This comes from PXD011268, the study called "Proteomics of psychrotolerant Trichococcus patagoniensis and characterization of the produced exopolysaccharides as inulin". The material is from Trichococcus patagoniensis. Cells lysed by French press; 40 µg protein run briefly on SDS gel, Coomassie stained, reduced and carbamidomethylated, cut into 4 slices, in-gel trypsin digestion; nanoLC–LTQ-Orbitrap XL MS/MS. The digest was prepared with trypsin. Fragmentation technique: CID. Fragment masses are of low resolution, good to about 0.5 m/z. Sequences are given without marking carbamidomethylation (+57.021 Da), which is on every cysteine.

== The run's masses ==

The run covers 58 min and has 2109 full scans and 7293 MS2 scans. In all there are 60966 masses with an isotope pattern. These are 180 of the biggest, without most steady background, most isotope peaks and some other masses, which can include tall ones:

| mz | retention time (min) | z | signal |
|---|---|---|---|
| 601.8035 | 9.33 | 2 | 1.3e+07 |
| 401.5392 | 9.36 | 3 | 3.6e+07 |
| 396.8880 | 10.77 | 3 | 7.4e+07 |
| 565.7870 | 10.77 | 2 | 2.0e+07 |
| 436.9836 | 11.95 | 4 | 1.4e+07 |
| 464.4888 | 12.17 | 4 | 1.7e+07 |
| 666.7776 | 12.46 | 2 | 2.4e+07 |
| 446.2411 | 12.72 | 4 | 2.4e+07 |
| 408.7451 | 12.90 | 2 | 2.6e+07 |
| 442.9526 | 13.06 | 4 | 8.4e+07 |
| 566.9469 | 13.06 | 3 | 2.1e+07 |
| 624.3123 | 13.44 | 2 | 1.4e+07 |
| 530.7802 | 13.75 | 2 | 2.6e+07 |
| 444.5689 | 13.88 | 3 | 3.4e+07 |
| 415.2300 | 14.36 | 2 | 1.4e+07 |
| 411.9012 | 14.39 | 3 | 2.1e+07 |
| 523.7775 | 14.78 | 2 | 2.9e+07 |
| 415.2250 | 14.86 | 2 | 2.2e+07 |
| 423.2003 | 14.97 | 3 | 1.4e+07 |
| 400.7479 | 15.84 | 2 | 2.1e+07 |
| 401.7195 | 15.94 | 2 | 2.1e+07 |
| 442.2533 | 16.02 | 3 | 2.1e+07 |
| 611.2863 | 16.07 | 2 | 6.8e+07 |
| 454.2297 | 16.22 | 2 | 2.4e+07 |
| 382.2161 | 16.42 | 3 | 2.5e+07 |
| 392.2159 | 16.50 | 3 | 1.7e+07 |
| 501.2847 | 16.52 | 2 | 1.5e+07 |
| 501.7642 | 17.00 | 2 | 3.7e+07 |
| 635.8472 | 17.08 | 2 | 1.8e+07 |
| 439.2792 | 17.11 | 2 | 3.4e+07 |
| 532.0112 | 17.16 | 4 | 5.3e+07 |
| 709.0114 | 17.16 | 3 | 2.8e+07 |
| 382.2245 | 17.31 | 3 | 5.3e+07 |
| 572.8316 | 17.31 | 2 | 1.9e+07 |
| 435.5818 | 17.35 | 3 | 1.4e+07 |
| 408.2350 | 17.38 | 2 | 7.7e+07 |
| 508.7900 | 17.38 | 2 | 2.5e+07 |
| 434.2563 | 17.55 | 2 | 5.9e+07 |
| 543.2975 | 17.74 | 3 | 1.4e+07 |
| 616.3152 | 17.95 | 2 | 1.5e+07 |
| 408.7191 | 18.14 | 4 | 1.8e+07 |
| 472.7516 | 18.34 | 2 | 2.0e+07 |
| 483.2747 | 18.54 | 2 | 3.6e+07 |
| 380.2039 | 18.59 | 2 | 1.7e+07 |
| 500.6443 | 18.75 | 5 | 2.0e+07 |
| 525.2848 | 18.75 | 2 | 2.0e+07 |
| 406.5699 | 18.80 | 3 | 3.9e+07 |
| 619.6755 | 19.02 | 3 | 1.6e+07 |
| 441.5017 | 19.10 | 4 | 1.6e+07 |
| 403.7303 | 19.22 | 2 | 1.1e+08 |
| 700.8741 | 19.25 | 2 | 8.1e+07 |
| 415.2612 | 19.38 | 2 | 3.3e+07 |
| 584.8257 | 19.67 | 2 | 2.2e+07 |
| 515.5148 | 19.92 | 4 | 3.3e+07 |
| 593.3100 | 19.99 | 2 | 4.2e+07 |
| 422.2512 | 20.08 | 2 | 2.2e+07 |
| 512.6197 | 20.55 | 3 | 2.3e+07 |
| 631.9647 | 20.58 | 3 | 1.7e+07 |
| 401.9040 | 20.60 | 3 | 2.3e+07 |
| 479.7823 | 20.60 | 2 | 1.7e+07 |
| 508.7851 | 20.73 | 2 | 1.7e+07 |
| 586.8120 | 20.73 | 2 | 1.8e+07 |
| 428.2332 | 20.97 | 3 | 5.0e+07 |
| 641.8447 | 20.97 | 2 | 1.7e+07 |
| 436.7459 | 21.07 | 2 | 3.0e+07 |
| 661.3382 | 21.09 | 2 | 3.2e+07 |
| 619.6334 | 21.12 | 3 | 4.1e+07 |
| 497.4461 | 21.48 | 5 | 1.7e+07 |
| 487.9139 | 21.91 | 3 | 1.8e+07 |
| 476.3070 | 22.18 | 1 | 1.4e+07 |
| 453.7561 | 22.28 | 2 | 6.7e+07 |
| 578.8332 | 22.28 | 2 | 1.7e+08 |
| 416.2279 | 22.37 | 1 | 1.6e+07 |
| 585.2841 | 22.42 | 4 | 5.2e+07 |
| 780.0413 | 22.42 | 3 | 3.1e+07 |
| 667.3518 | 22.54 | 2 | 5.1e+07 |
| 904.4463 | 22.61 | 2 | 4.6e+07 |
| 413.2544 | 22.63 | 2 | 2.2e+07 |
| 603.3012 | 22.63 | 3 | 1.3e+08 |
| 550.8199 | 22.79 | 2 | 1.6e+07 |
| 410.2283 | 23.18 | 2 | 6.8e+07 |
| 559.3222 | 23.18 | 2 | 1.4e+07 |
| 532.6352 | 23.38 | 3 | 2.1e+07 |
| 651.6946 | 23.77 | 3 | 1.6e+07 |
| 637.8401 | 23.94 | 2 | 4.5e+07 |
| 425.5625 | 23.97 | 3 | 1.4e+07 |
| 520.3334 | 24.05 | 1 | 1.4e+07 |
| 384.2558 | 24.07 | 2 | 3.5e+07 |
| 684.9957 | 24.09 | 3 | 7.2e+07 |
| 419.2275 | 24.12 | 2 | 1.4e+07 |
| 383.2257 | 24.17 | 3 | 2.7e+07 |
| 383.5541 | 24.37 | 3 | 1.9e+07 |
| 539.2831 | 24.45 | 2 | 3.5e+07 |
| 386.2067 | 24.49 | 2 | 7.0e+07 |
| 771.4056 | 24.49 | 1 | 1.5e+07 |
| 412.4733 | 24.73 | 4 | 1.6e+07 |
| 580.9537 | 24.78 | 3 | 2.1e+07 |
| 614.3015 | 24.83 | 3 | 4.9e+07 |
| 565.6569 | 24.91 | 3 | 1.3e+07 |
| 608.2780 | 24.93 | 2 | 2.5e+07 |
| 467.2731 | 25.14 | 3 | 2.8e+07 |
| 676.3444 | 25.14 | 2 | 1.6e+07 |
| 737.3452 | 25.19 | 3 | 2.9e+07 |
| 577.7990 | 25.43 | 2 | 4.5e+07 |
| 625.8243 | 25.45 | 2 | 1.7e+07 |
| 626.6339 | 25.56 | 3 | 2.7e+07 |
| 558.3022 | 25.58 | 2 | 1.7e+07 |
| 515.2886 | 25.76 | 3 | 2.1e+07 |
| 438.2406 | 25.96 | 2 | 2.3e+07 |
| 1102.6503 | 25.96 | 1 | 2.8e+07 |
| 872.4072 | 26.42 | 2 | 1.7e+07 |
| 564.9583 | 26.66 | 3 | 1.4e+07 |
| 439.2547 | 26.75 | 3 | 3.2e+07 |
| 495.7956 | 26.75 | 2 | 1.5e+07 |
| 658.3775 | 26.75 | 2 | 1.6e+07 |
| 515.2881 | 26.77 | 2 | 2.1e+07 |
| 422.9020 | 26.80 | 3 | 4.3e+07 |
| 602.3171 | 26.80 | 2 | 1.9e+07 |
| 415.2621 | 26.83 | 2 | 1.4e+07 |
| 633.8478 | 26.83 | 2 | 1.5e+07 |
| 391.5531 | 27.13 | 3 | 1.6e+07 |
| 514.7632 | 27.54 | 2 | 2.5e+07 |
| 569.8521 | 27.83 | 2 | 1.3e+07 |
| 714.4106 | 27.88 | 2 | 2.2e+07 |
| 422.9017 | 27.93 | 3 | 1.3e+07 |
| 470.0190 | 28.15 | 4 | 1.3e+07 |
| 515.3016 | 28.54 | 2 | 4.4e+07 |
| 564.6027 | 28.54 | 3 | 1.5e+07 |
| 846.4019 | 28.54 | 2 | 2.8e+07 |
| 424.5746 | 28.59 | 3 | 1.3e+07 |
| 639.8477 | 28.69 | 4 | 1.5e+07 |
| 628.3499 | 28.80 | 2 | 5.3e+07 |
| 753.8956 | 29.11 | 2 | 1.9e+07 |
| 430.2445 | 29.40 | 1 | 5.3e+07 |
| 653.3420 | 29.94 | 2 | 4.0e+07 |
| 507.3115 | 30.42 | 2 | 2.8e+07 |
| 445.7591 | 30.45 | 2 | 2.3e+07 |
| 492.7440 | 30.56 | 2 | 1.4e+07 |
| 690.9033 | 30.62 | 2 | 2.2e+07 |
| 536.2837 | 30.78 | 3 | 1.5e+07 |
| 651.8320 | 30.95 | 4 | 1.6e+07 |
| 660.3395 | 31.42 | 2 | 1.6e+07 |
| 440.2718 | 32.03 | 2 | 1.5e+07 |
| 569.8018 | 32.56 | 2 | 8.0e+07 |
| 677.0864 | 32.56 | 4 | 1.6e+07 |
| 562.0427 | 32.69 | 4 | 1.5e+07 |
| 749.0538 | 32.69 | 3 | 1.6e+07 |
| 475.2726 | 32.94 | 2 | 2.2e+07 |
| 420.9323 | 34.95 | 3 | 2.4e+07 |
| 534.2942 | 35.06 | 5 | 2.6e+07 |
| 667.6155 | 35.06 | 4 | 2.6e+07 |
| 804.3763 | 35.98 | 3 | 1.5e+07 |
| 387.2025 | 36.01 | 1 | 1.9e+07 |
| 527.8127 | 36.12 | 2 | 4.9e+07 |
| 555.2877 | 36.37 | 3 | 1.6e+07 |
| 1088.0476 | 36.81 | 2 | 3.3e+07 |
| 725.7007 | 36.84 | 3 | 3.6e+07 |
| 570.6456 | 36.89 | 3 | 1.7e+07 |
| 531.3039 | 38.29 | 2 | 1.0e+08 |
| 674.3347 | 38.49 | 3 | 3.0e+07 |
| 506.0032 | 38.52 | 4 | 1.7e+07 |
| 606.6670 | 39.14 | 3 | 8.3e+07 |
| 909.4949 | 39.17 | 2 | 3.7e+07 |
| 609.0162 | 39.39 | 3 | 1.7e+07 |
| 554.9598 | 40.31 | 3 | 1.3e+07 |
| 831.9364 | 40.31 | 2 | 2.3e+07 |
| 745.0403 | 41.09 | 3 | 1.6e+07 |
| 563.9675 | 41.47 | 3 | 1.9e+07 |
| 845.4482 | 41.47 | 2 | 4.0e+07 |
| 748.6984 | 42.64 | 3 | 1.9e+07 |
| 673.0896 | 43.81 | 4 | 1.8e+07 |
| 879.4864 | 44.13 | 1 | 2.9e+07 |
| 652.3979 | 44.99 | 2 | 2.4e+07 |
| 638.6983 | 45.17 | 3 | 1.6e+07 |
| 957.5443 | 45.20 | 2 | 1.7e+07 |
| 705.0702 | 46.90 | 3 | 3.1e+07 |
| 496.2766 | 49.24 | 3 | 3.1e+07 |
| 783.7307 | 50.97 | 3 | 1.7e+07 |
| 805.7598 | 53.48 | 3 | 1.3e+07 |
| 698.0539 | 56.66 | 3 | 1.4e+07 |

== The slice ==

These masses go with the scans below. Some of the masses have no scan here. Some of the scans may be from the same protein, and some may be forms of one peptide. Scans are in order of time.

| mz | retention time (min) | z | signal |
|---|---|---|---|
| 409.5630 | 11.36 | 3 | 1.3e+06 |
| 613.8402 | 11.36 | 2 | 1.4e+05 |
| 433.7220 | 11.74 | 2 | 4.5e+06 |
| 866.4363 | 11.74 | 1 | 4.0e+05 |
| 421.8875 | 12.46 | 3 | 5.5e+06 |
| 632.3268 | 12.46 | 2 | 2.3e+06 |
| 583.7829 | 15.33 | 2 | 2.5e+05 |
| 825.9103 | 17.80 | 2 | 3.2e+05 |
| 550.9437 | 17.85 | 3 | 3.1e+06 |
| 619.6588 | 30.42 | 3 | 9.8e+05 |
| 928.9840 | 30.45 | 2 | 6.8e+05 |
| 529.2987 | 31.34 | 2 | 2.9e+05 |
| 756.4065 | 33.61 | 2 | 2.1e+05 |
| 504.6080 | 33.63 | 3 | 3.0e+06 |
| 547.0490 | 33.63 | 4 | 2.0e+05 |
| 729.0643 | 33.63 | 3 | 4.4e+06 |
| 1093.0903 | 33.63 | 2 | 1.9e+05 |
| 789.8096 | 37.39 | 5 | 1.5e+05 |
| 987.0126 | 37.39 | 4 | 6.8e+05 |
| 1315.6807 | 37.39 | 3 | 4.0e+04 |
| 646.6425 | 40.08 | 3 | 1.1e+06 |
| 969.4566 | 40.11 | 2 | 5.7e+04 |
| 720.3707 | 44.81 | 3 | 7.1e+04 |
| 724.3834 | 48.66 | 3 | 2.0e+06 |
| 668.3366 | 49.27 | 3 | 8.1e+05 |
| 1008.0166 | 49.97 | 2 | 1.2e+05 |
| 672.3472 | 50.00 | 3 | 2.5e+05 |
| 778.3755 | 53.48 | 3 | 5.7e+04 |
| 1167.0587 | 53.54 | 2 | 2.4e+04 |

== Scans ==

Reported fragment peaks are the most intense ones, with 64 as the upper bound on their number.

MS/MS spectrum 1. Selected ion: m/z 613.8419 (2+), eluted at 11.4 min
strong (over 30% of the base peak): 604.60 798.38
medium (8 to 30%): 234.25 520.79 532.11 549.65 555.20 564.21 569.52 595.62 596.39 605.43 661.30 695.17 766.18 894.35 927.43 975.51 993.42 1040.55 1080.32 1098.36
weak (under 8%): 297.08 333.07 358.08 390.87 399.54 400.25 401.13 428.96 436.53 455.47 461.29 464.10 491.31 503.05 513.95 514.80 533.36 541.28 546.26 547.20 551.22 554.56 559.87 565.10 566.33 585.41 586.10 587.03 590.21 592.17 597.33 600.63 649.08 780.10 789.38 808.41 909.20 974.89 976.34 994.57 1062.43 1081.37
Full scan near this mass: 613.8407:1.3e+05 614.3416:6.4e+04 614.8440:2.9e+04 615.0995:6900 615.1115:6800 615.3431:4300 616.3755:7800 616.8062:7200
Peak identities: y2 234.25, y3 333.07, y4 461.29, y5 532.11, y6 661.30, y7 798.38, y8 927.43, y9 1040.55, y9++ 520.79, y10++ 564.21, b5 566.33, b6 695.17, b7 766.18, b8 894.35, b9 993.42, b10 1080.32, y10-H2O++ 555.20, b9-H2O 975.51, b10-H2O 1062.43, a4 401.13, precursor-H2O++ 604.60, b9 M+1 994.57, b10 M+1 1081.37
ID: VSLEHEAKVSK 0.99

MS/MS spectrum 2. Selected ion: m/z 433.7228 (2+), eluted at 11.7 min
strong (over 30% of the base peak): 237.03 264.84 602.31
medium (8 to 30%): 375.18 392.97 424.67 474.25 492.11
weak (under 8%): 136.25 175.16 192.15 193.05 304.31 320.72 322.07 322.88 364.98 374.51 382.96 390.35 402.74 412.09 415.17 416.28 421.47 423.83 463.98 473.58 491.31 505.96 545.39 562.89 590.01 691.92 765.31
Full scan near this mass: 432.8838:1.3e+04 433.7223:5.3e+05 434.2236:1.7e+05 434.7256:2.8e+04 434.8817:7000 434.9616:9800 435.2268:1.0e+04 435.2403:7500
Peak identities: y3 375.18, y4 474.25, y6 602.31, b2 264.84, b3 322.07, b4 392.97, b5 492.11, a2 237.03, precursor-H2O++ 424.67
ID: TYGAVAER 0.99

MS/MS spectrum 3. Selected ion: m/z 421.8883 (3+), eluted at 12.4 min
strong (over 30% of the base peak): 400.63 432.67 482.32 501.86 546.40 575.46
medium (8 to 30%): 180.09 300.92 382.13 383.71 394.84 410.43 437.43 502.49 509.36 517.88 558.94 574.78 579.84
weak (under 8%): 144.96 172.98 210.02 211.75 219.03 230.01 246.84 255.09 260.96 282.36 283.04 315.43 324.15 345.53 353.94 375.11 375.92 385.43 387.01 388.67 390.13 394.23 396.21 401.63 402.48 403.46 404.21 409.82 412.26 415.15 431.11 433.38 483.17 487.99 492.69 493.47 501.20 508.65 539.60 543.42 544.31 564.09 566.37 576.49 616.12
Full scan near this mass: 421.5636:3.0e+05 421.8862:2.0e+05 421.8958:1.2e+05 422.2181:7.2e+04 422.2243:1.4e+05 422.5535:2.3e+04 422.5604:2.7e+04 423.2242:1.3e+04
Peak identities: y7++ 432.67, y8++ 482.32, y9++ 517.88, y10++ 546.40, y11++ 574.78, y11+++ 383.71, b2 172.98, b3 230.01, b4 300.92, b5-H2O 382.13
ID: DGGAVNYRGQVK 0.99

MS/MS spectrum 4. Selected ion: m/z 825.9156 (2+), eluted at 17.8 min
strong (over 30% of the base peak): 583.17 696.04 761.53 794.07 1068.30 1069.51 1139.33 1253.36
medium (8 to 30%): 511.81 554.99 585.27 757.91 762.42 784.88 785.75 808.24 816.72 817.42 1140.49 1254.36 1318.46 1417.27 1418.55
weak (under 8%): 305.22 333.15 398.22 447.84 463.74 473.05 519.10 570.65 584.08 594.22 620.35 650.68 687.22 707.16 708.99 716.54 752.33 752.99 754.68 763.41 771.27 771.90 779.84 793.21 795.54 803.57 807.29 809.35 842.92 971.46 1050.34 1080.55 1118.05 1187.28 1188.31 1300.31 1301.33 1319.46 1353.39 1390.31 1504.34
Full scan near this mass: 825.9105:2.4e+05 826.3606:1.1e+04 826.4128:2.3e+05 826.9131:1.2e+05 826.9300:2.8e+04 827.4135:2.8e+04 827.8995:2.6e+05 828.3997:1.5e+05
Peak identities: y3 333.15, y7 707.16, y8 808.24, y9 971.46, y10 1068.30, y11 1139.33, y12 1253.36, y13++ 696.04, y14++ 752.33, b4 511.81, b5 583.17, b12 1318.46, b13 1417.27, b14 1504.34, y10-H2O 1050.34, b11-H2O 1187.28, b12-H2O 1300.31, a5 554.99, precursor-H2O++ 816.72, b5 M+1 584.08, y8 M+1 809.35, y11 M+1 1140.49, y12 M+1 1254.36, b12 M+1 1319.46
ID: M[+15.9949]IHNAPYTSSSIVSK 0.99

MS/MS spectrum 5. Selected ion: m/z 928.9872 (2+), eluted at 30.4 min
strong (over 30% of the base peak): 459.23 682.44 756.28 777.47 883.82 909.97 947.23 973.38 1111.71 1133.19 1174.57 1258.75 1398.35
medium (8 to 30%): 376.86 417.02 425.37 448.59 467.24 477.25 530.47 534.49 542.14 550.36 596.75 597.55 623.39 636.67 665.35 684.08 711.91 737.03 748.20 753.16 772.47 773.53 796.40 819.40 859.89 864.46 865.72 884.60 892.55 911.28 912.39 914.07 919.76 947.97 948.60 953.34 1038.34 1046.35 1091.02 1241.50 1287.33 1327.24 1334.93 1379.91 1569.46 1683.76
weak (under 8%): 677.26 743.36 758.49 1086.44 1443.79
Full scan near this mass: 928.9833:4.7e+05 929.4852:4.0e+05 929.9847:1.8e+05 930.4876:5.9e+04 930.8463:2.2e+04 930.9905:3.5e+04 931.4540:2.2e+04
Peak identities: y4 459.23, y5 530.47, y7 773.53, y9 973.38, y10 1086.44, y12 1258.75, y16++ 864.46, y7-NH3 756.28, b6-H2O 682.44, b9-H2O 953.34, a7 743.36
ID: ELQEVTAISLNEAPTNK 0.90

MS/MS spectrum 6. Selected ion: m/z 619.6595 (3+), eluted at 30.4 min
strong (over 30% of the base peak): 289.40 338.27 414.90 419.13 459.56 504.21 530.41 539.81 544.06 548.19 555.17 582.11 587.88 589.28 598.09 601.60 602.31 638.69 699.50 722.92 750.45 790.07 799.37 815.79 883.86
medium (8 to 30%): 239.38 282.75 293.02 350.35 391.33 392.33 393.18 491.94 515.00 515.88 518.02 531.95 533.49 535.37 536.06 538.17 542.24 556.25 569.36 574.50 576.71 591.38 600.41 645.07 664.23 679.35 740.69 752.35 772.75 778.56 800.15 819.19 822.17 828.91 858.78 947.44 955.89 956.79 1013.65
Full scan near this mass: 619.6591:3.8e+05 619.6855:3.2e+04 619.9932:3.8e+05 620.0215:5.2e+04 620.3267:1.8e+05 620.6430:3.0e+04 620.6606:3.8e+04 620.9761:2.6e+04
Peak identities: y5 530.41, y10++ 544.06, y13++ 679.35, b12++ 664.23, b15-H2O++ 790.07
ID: ELQEVTAISLNEAPTNK 0.90

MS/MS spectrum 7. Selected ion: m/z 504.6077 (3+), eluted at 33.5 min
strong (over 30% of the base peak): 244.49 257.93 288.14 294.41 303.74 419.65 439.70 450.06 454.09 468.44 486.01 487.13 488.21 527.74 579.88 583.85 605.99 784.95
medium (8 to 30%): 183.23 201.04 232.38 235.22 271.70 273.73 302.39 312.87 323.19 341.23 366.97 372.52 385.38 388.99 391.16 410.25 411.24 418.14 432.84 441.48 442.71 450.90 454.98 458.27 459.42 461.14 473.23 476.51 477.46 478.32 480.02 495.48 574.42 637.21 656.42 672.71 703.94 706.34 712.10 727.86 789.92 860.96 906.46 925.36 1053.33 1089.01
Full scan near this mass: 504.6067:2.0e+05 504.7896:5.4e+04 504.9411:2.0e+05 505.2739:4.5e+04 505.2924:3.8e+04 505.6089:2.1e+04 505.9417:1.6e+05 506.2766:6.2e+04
Peak identities: y5 605.99, y5++ 303.74, y11++ 656.42, b2 201.04, b8 906.46, b8++ 454.09, b9 1053.33, b9++ 527.74, b10++ 583.85
ID: VTMKYPSVFLNGR 0.85

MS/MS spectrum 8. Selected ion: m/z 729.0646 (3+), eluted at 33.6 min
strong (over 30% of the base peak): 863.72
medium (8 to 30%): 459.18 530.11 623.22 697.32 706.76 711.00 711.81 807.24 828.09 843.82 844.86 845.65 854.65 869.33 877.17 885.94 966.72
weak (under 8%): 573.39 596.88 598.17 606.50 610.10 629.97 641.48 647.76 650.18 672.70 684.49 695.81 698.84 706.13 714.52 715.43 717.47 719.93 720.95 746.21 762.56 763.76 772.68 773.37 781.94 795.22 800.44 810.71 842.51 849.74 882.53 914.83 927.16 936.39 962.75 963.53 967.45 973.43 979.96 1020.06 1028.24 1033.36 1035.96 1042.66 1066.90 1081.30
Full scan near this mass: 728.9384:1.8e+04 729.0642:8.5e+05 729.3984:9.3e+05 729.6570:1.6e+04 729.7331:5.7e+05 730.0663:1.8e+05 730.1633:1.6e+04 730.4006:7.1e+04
Compared with scan 5, the neutral mass is about 328.21 Da heavier. The peaks in common include that scan's y4, y5, y7 and y9.
Peak identities: y4 459.18, y5 530.11, y7 773.37, y9 973.43, b13++ 706.76, b16++ 863.72, y8-NH3 869.33
ID: LSKELQEVTAISLNEAPTNK 0.99

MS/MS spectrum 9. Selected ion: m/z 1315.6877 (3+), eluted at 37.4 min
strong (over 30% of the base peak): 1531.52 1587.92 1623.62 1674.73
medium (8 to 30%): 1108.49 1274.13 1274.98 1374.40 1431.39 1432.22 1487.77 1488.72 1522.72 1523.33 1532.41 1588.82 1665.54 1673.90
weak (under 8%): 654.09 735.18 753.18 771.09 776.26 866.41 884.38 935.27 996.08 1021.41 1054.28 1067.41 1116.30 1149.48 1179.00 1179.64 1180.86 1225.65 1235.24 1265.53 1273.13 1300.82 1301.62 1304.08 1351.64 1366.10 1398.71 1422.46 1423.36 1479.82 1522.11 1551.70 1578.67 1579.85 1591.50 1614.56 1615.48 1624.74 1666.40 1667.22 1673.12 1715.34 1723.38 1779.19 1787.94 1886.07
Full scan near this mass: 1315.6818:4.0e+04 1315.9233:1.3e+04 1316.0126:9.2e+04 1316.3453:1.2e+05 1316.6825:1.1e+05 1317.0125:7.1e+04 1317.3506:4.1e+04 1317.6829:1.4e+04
Peak identities: y10 1108.49, y11 1179.64, y13 1351.64, y15 1551.70, y20++ 1054.28, y23++ 1225.65, y24++ 1274.13, y26++ 1374.40, y27++ 1431.39, y28++ 1487.77, y29++ 1531.52, y30++ 1587.92, y31++ 1623.62, y32++ 1673.90, y33++ 1723.38, y34++ 1787.94, b8 884.38, b13 1398.71, b36++ 1886.07, y29-NH3++ or y29-H2O++ 1522.72
ID: ELQEVTAISLNEAPTNKEVVLDEATAANKTYGAVAER 0.99

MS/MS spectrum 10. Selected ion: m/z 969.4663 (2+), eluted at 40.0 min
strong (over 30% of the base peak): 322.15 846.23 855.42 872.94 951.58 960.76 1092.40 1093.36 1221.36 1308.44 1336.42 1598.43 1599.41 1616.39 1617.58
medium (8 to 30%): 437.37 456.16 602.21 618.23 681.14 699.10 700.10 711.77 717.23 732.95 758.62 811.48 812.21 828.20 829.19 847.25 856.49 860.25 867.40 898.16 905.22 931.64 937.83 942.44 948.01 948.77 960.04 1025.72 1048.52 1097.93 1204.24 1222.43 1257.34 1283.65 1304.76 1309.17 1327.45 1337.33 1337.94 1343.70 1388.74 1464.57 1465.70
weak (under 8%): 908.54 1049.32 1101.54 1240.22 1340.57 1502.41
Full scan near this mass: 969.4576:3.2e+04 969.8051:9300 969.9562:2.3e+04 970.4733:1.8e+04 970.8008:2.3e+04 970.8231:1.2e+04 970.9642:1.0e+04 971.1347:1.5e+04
Peak identities: y2 322.15, y5 681.14, y6 867.40, y8 1092.40, y9 1221.36, y10 1336.42, y11 1464.57, y11++ 732.95, y14++ 855.42, b6 602.21, b7 717.23, b8 846.23, b11 1257.34, b12 1388.74, b14 1616.39, b5-H2O 456.16, b7-H2O 699.10, b8-H2O 828.20, b11-NH3 1240.22, precursor-H2O++ 960.76, b8 M+1 847.25, y8 M+1 1093.36, y9 M+1 1222.43, y10 M+1 1337.33, y11 M+1 1465.70, b14 M+1 1617.58
ID: EVSASKDEPQWMLDFR 0.99

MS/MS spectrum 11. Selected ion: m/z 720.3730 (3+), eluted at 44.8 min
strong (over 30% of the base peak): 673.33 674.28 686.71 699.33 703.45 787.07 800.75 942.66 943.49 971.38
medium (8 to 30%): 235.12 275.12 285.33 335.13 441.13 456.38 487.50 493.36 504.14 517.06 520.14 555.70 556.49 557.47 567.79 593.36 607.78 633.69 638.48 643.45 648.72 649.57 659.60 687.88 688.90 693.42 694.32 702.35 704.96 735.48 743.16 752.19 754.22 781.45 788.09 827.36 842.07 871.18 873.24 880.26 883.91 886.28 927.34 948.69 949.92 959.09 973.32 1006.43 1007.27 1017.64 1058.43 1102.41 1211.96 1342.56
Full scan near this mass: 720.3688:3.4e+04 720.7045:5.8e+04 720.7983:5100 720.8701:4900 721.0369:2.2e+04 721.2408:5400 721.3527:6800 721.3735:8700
Peak identities: y3 275.12, y7 674.28, y9 973.32, y9++ 487.50, y10 1102.41, y13++ 703.45, b7 754.22, b12++ 686.71, b14++ 800.75, b16++ 886.28, b17++ 942.66, b18++ 971.38, b19++ 1007.27, b5-H2O 493.36
ID: RAVALENATMEWIDGNLGAK 0.99

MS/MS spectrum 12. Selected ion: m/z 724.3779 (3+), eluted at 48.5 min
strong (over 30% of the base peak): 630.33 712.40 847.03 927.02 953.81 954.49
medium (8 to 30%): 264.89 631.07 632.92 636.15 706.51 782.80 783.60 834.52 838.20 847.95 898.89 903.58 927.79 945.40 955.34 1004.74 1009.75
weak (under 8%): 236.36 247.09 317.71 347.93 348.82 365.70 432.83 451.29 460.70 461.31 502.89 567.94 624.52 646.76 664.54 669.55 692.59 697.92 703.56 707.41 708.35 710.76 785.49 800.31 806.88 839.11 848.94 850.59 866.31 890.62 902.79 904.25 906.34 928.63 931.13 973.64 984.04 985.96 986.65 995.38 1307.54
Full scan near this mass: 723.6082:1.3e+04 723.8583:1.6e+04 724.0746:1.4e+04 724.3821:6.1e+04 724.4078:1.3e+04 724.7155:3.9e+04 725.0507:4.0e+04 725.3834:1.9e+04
Peak identities: y6++ 365.70, y11++ 632.92, y13++ 782.80, y14++ 847.03, y15++ 903.58, y16++ 953.81, y17++ 1004.74, b2 264.89, y14-H2O++ 838.20, b2-H2O 247.09, b4-H2O 461.31, b11-H2O++ 631.07, b12-H2O++ or y6-H2O 712.40, y16-H2O++ or y16-NH3++ 945.40
ID: YTTIQNWSANVYNLVTKR 0.90

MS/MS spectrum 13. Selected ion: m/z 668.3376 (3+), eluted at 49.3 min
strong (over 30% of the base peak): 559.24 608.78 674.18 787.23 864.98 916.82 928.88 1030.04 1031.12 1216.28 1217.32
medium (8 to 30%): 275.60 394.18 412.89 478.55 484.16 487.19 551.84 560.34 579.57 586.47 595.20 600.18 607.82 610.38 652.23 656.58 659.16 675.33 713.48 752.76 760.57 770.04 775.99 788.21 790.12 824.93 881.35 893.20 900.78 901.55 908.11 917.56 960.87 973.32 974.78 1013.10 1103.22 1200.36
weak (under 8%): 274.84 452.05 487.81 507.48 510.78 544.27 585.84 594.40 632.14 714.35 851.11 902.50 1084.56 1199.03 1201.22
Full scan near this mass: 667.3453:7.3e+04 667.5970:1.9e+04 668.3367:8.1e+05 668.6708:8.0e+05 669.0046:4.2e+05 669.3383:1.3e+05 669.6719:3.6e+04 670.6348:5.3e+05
Against scan 11, the neutral mass is about 156.11 Da lighter. Shared peaks include that scan's y3, y7, y9 and y9++. Shifted by that mass, divided by the ion's charge: scan 11's b12++ to 608.78 (b11++ here), b17++ to 864.98 (b16++ here), b18++ to 893.20 (b17++ here), b19++ to 928.88 (b18++ here).
Peak identities: y3 274.84, y6 559.24, y7 674.18, y8 787.23, y8++ 394.18, y9 973.32, y9++ 487.19, y10++ 551.84, y14++ 760.57, y15++ 824.93, y16++ 881.35, y17++ 916.82, b11 1216.28, b11++ 608.78, b16++ 864.98, b17++ 893.20, b18++ 928.88, b7-NH3 652.23, b5 or y5-H2O 484.16, y6 M+1 560.34, y7 M+1 675.33, y8 M+1 788.21, b11 M+1 1217.32
ID: AVALENATMEWIDGNLGAK 0.99

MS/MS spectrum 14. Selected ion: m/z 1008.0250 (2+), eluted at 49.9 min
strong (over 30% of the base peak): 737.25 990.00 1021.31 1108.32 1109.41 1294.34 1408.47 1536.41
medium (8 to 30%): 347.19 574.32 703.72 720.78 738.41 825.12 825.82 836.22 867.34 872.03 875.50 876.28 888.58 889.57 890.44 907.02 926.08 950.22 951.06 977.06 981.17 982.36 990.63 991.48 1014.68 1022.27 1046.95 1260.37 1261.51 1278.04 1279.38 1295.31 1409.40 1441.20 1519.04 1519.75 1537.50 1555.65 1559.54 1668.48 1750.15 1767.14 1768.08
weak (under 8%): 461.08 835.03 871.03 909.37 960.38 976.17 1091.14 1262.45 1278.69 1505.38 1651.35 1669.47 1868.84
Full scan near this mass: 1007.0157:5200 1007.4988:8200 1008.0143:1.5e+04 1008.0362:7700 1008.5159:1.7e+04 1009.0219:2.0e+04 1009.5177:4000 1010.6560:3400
Peak identities: y6 737.25, y7 836.22, y8 950.22, y9 1021.31, y10 1108.32, y11 1294.34, y12 1408.47, y13 1536.41, y14++ 825.12, b7 907.02, b14 1668.48, b16 1868.84, b4-H2O 461.08, b8-H2O 976.17, b11-H2O 1260.37, b14-NH3 1651.35, y6 M+1 738.41, y8 M+1 951.06, y9 M+1 1022.27, y10 M+1 1109.41, y11 M+1 1295.31, y12 M+1 1409.40, y13 M+1 1537.50, b14 M+1 1669.47
ID: YTTIQNWSANVYNLVTK 0.99

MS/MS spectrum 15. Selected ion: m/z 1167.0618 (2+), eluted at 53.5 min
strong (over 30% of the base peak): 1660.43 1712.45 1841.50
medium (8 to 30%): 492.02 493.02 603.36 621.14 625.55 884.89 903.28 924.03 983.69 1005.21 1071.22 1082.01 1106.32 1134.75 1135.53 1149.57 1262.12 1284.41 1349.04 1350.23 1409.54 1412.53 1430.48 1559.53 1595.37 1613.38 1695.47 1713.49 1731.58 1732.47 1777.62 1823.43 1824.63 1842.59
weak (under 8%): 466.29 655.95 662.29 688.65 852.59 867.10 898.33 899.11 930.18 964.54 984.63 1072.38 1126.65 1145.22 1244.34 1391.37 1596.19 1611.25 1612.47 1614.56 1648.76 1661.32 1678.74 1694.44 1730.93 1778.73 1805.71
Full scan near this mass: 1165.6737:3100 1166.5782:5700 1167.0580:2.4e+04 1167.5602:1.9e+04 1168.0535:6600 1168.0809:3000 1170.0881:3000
Peak identities: y4 492.02, y5 621.14, y7 867.10, y8 924.03, y9 1071.22, y12 1430.48, y13 1559.53, y14 1660.43, y15 1731.58, y16++ 930.18, y19++ 1082.01, b9 903.28, b12 1262.12, b13 1409.54, b15 1613.38, b16 1712.45, b17 1841.50, y12-H2O 1412.53, b7-NH3 655.95, b11-H2O 1145.22, b12-H2O 1244.34, b13-H2O 1391.37, b15-H2O 1595.37, b16-H2O 1694.44, b16-NH3 1695.47, b17-H2O 1823.43, y4 M+1 493.02, y9 M+1 1072.38, b15-H2O M+1 1596.19, b15 M+1 1614.56, y14 M+1 1661.32, b16 M+1 1713.49, y15 M+1 1732.47, b17 M+1 1842.59
ID: GLSESQATEM[+15.9949]IVM[+15.9949]GFVEPFTK 0.99

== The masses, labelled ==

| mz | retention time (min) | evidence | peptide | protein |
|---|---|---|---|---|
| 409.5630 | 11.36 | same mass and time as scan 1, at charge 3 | VSLEHEAKVSK | Iron-regulated ABC transporter membrane component SufB (A0A2T5IIW4) |
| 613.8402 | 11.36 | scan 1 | VSLEHEAKVSK | Iron-regulated ABC transporter membrane component SufB (A0A2T5IIW4) |
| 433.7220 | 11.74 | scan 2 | TYGAVAER | Putative spermidine/putrescine transport system substrate-binding protein (A0A2T5IIH0) |
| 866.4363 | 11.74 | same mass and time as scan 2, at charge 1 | TYGAVAER | Putative spermidine/putrescine transport system substrate-binding protein (A0A2T5IIH0) |
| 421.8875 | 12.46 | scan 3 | DGGAVNYRGQVK | Iron-regulated ABC transporter membrane component SufB (A0A2T5IIW4) |
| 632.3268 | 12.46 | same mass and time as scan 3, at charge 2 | DGGAVNYRGQVK | Iron-regulated ABC transporter membrane component SufB (A0A2T5IIW4) |
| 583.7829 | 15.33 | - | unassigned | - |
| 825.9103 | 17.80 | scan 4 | M[+15.9949]IHNAPYTSSSIVSK | Iron-regulated ABC transporter membrane component SufB (A0A2T5IIW4) |
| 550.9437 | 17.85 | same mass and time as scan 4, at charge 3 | M[+15.9949]IHNAPYTSSSIVSK | Iron-regulated ABC transporter membrane component SufB (A0A2T5IIW4) |
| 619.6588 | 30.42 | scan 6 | ELQEVTAISLNEAPTNK | Putative spermidine/putrescine transport system substrate-binding protein (A0A2T5IIH0) |
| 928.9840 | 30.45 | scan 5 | ELQEVTAISLNEAPTNK | Putative spermidine/putrescine transport system substrate-binding protein (A0A2T5IIH0) |
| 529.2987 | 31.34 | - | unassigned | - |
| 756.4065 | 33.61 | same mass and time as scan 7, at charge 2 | VTMKYPSVFLNGR | Iron-regulated ABC transporter membrane component SufB (A0A2T5IIW4) |
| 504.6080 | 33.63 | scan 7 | VTMKYPSVFLNGR | Iron-regulated ABC transporter membrane component SufB (A0A2T5IIW4) |
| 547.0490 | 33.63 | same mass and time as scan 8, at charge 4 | LSKELQEVTAISLNEAPTNK | Putative spermidine/putrescine transport system substrate-binding protein (A0A2T5IIH0) |
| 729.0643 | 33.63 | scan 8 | LSKELQEVTAISLNEAPTNK | Putative spermidine/putrescine transport system substrate-binding protein (A0A2T5IIH0) |
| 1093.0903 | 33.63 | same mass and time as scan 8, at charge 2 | LSKELQEVTAISLNEAPTNK | Putative spermidine/putrescine transport system substrate-binding protein (A0A2T5IIH0) |
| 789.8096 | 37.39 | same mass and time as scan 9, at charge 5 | ELQEVTAISLNEAPTNKEVVLDEATAANKTYGAVAER | Putative spermidine/putrescine transport system substrate-binding protein (A0A2T5IIH0) |
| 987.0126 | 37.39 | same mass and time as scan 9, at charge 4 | ELQEVTAISLNEAPTNKEVVLDEATAANKTYGAVAER | Putative spermidine/putrescine transport system substrate-binding protein (A0A2T5IIH0) |
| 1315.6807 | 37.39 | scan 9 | ELQEVTAISLNEAPTNKEVVLDEATAANKTYGAVAER | Putative spermidine/putrescine transport system substrate-binding protein (A0A2T5IIH0) |
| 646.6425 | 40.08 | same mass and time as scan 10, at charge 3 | EVSASKDEPQWMLDFR | Iron-regulated ABC transporter membrane component SufB (A0A2T5IIW4) |
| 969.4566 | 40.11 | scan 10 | EVSASKDEPQWMLDFR | Iron-regulated ABC transporter membrane component SufB (A0A2T5IIW4) |
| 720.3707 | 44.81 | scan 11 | RAVALENATMEWIDGNLGAK | Iron-regulated ABC transporter membrane component SufB (A0A2T5IIW4) |
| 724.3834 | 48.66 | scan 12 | YTTIQNWSANVYNLVTKR | Iron-regulated ABC transporter membrane component SufB (A0A2T5IIW4) |
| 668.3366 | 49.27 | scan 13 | AVALENATMEWIDGNLGAK | Iron-regulated ABC transporter membrane component SufB (A0A2T5IIW4) |
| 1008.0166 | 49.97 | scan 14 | YTTIQNWSANVYNLVTK | Iron-regulated ABC transporter membrane component SufB (A0A2T5IIW4) |
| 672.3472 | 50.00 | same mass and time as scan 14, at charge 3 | YTTIQNWSANVYNLVTK | Iron-regulated ABC transporter membrane component SufB (A0A2T5IIW4) |
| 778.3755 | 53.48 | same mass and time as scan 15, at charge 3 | GLSESQATEM[+15.9949]IVM[+15.9949]GFVEPFTK | Iron-regulated ABC transporter membrane component SufB (A0A2T5IIW4) |
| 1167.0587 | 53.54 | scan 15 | GLSESQATEM[+15.9949]IVM[+15.9949]GFVEPFTK | Iron-regulated ABC transporter membrane component SufB (A0A2T5IIW4) |

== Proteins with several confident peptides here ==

- Scans 1, 3, 4, 7, 10, 11, 12, 13, 14 and 15: 10 peptides of Iron-regulated ABC transporter membrane component SufB (C8U37_11210, A0A2T5IIW4). These scans cover residues 35-50, 257-306, 330-344, 349-360, 398-408 and 421-441 of its 464 residues.
- Scans 2, 5, 6, 8 and 9: 4 peptides of Putative spermidine/putrescine transport system substrate-binding protein (C8U37_11317, A0A2T5IIH0). These scans cover residues 292-331 of its 357 residues.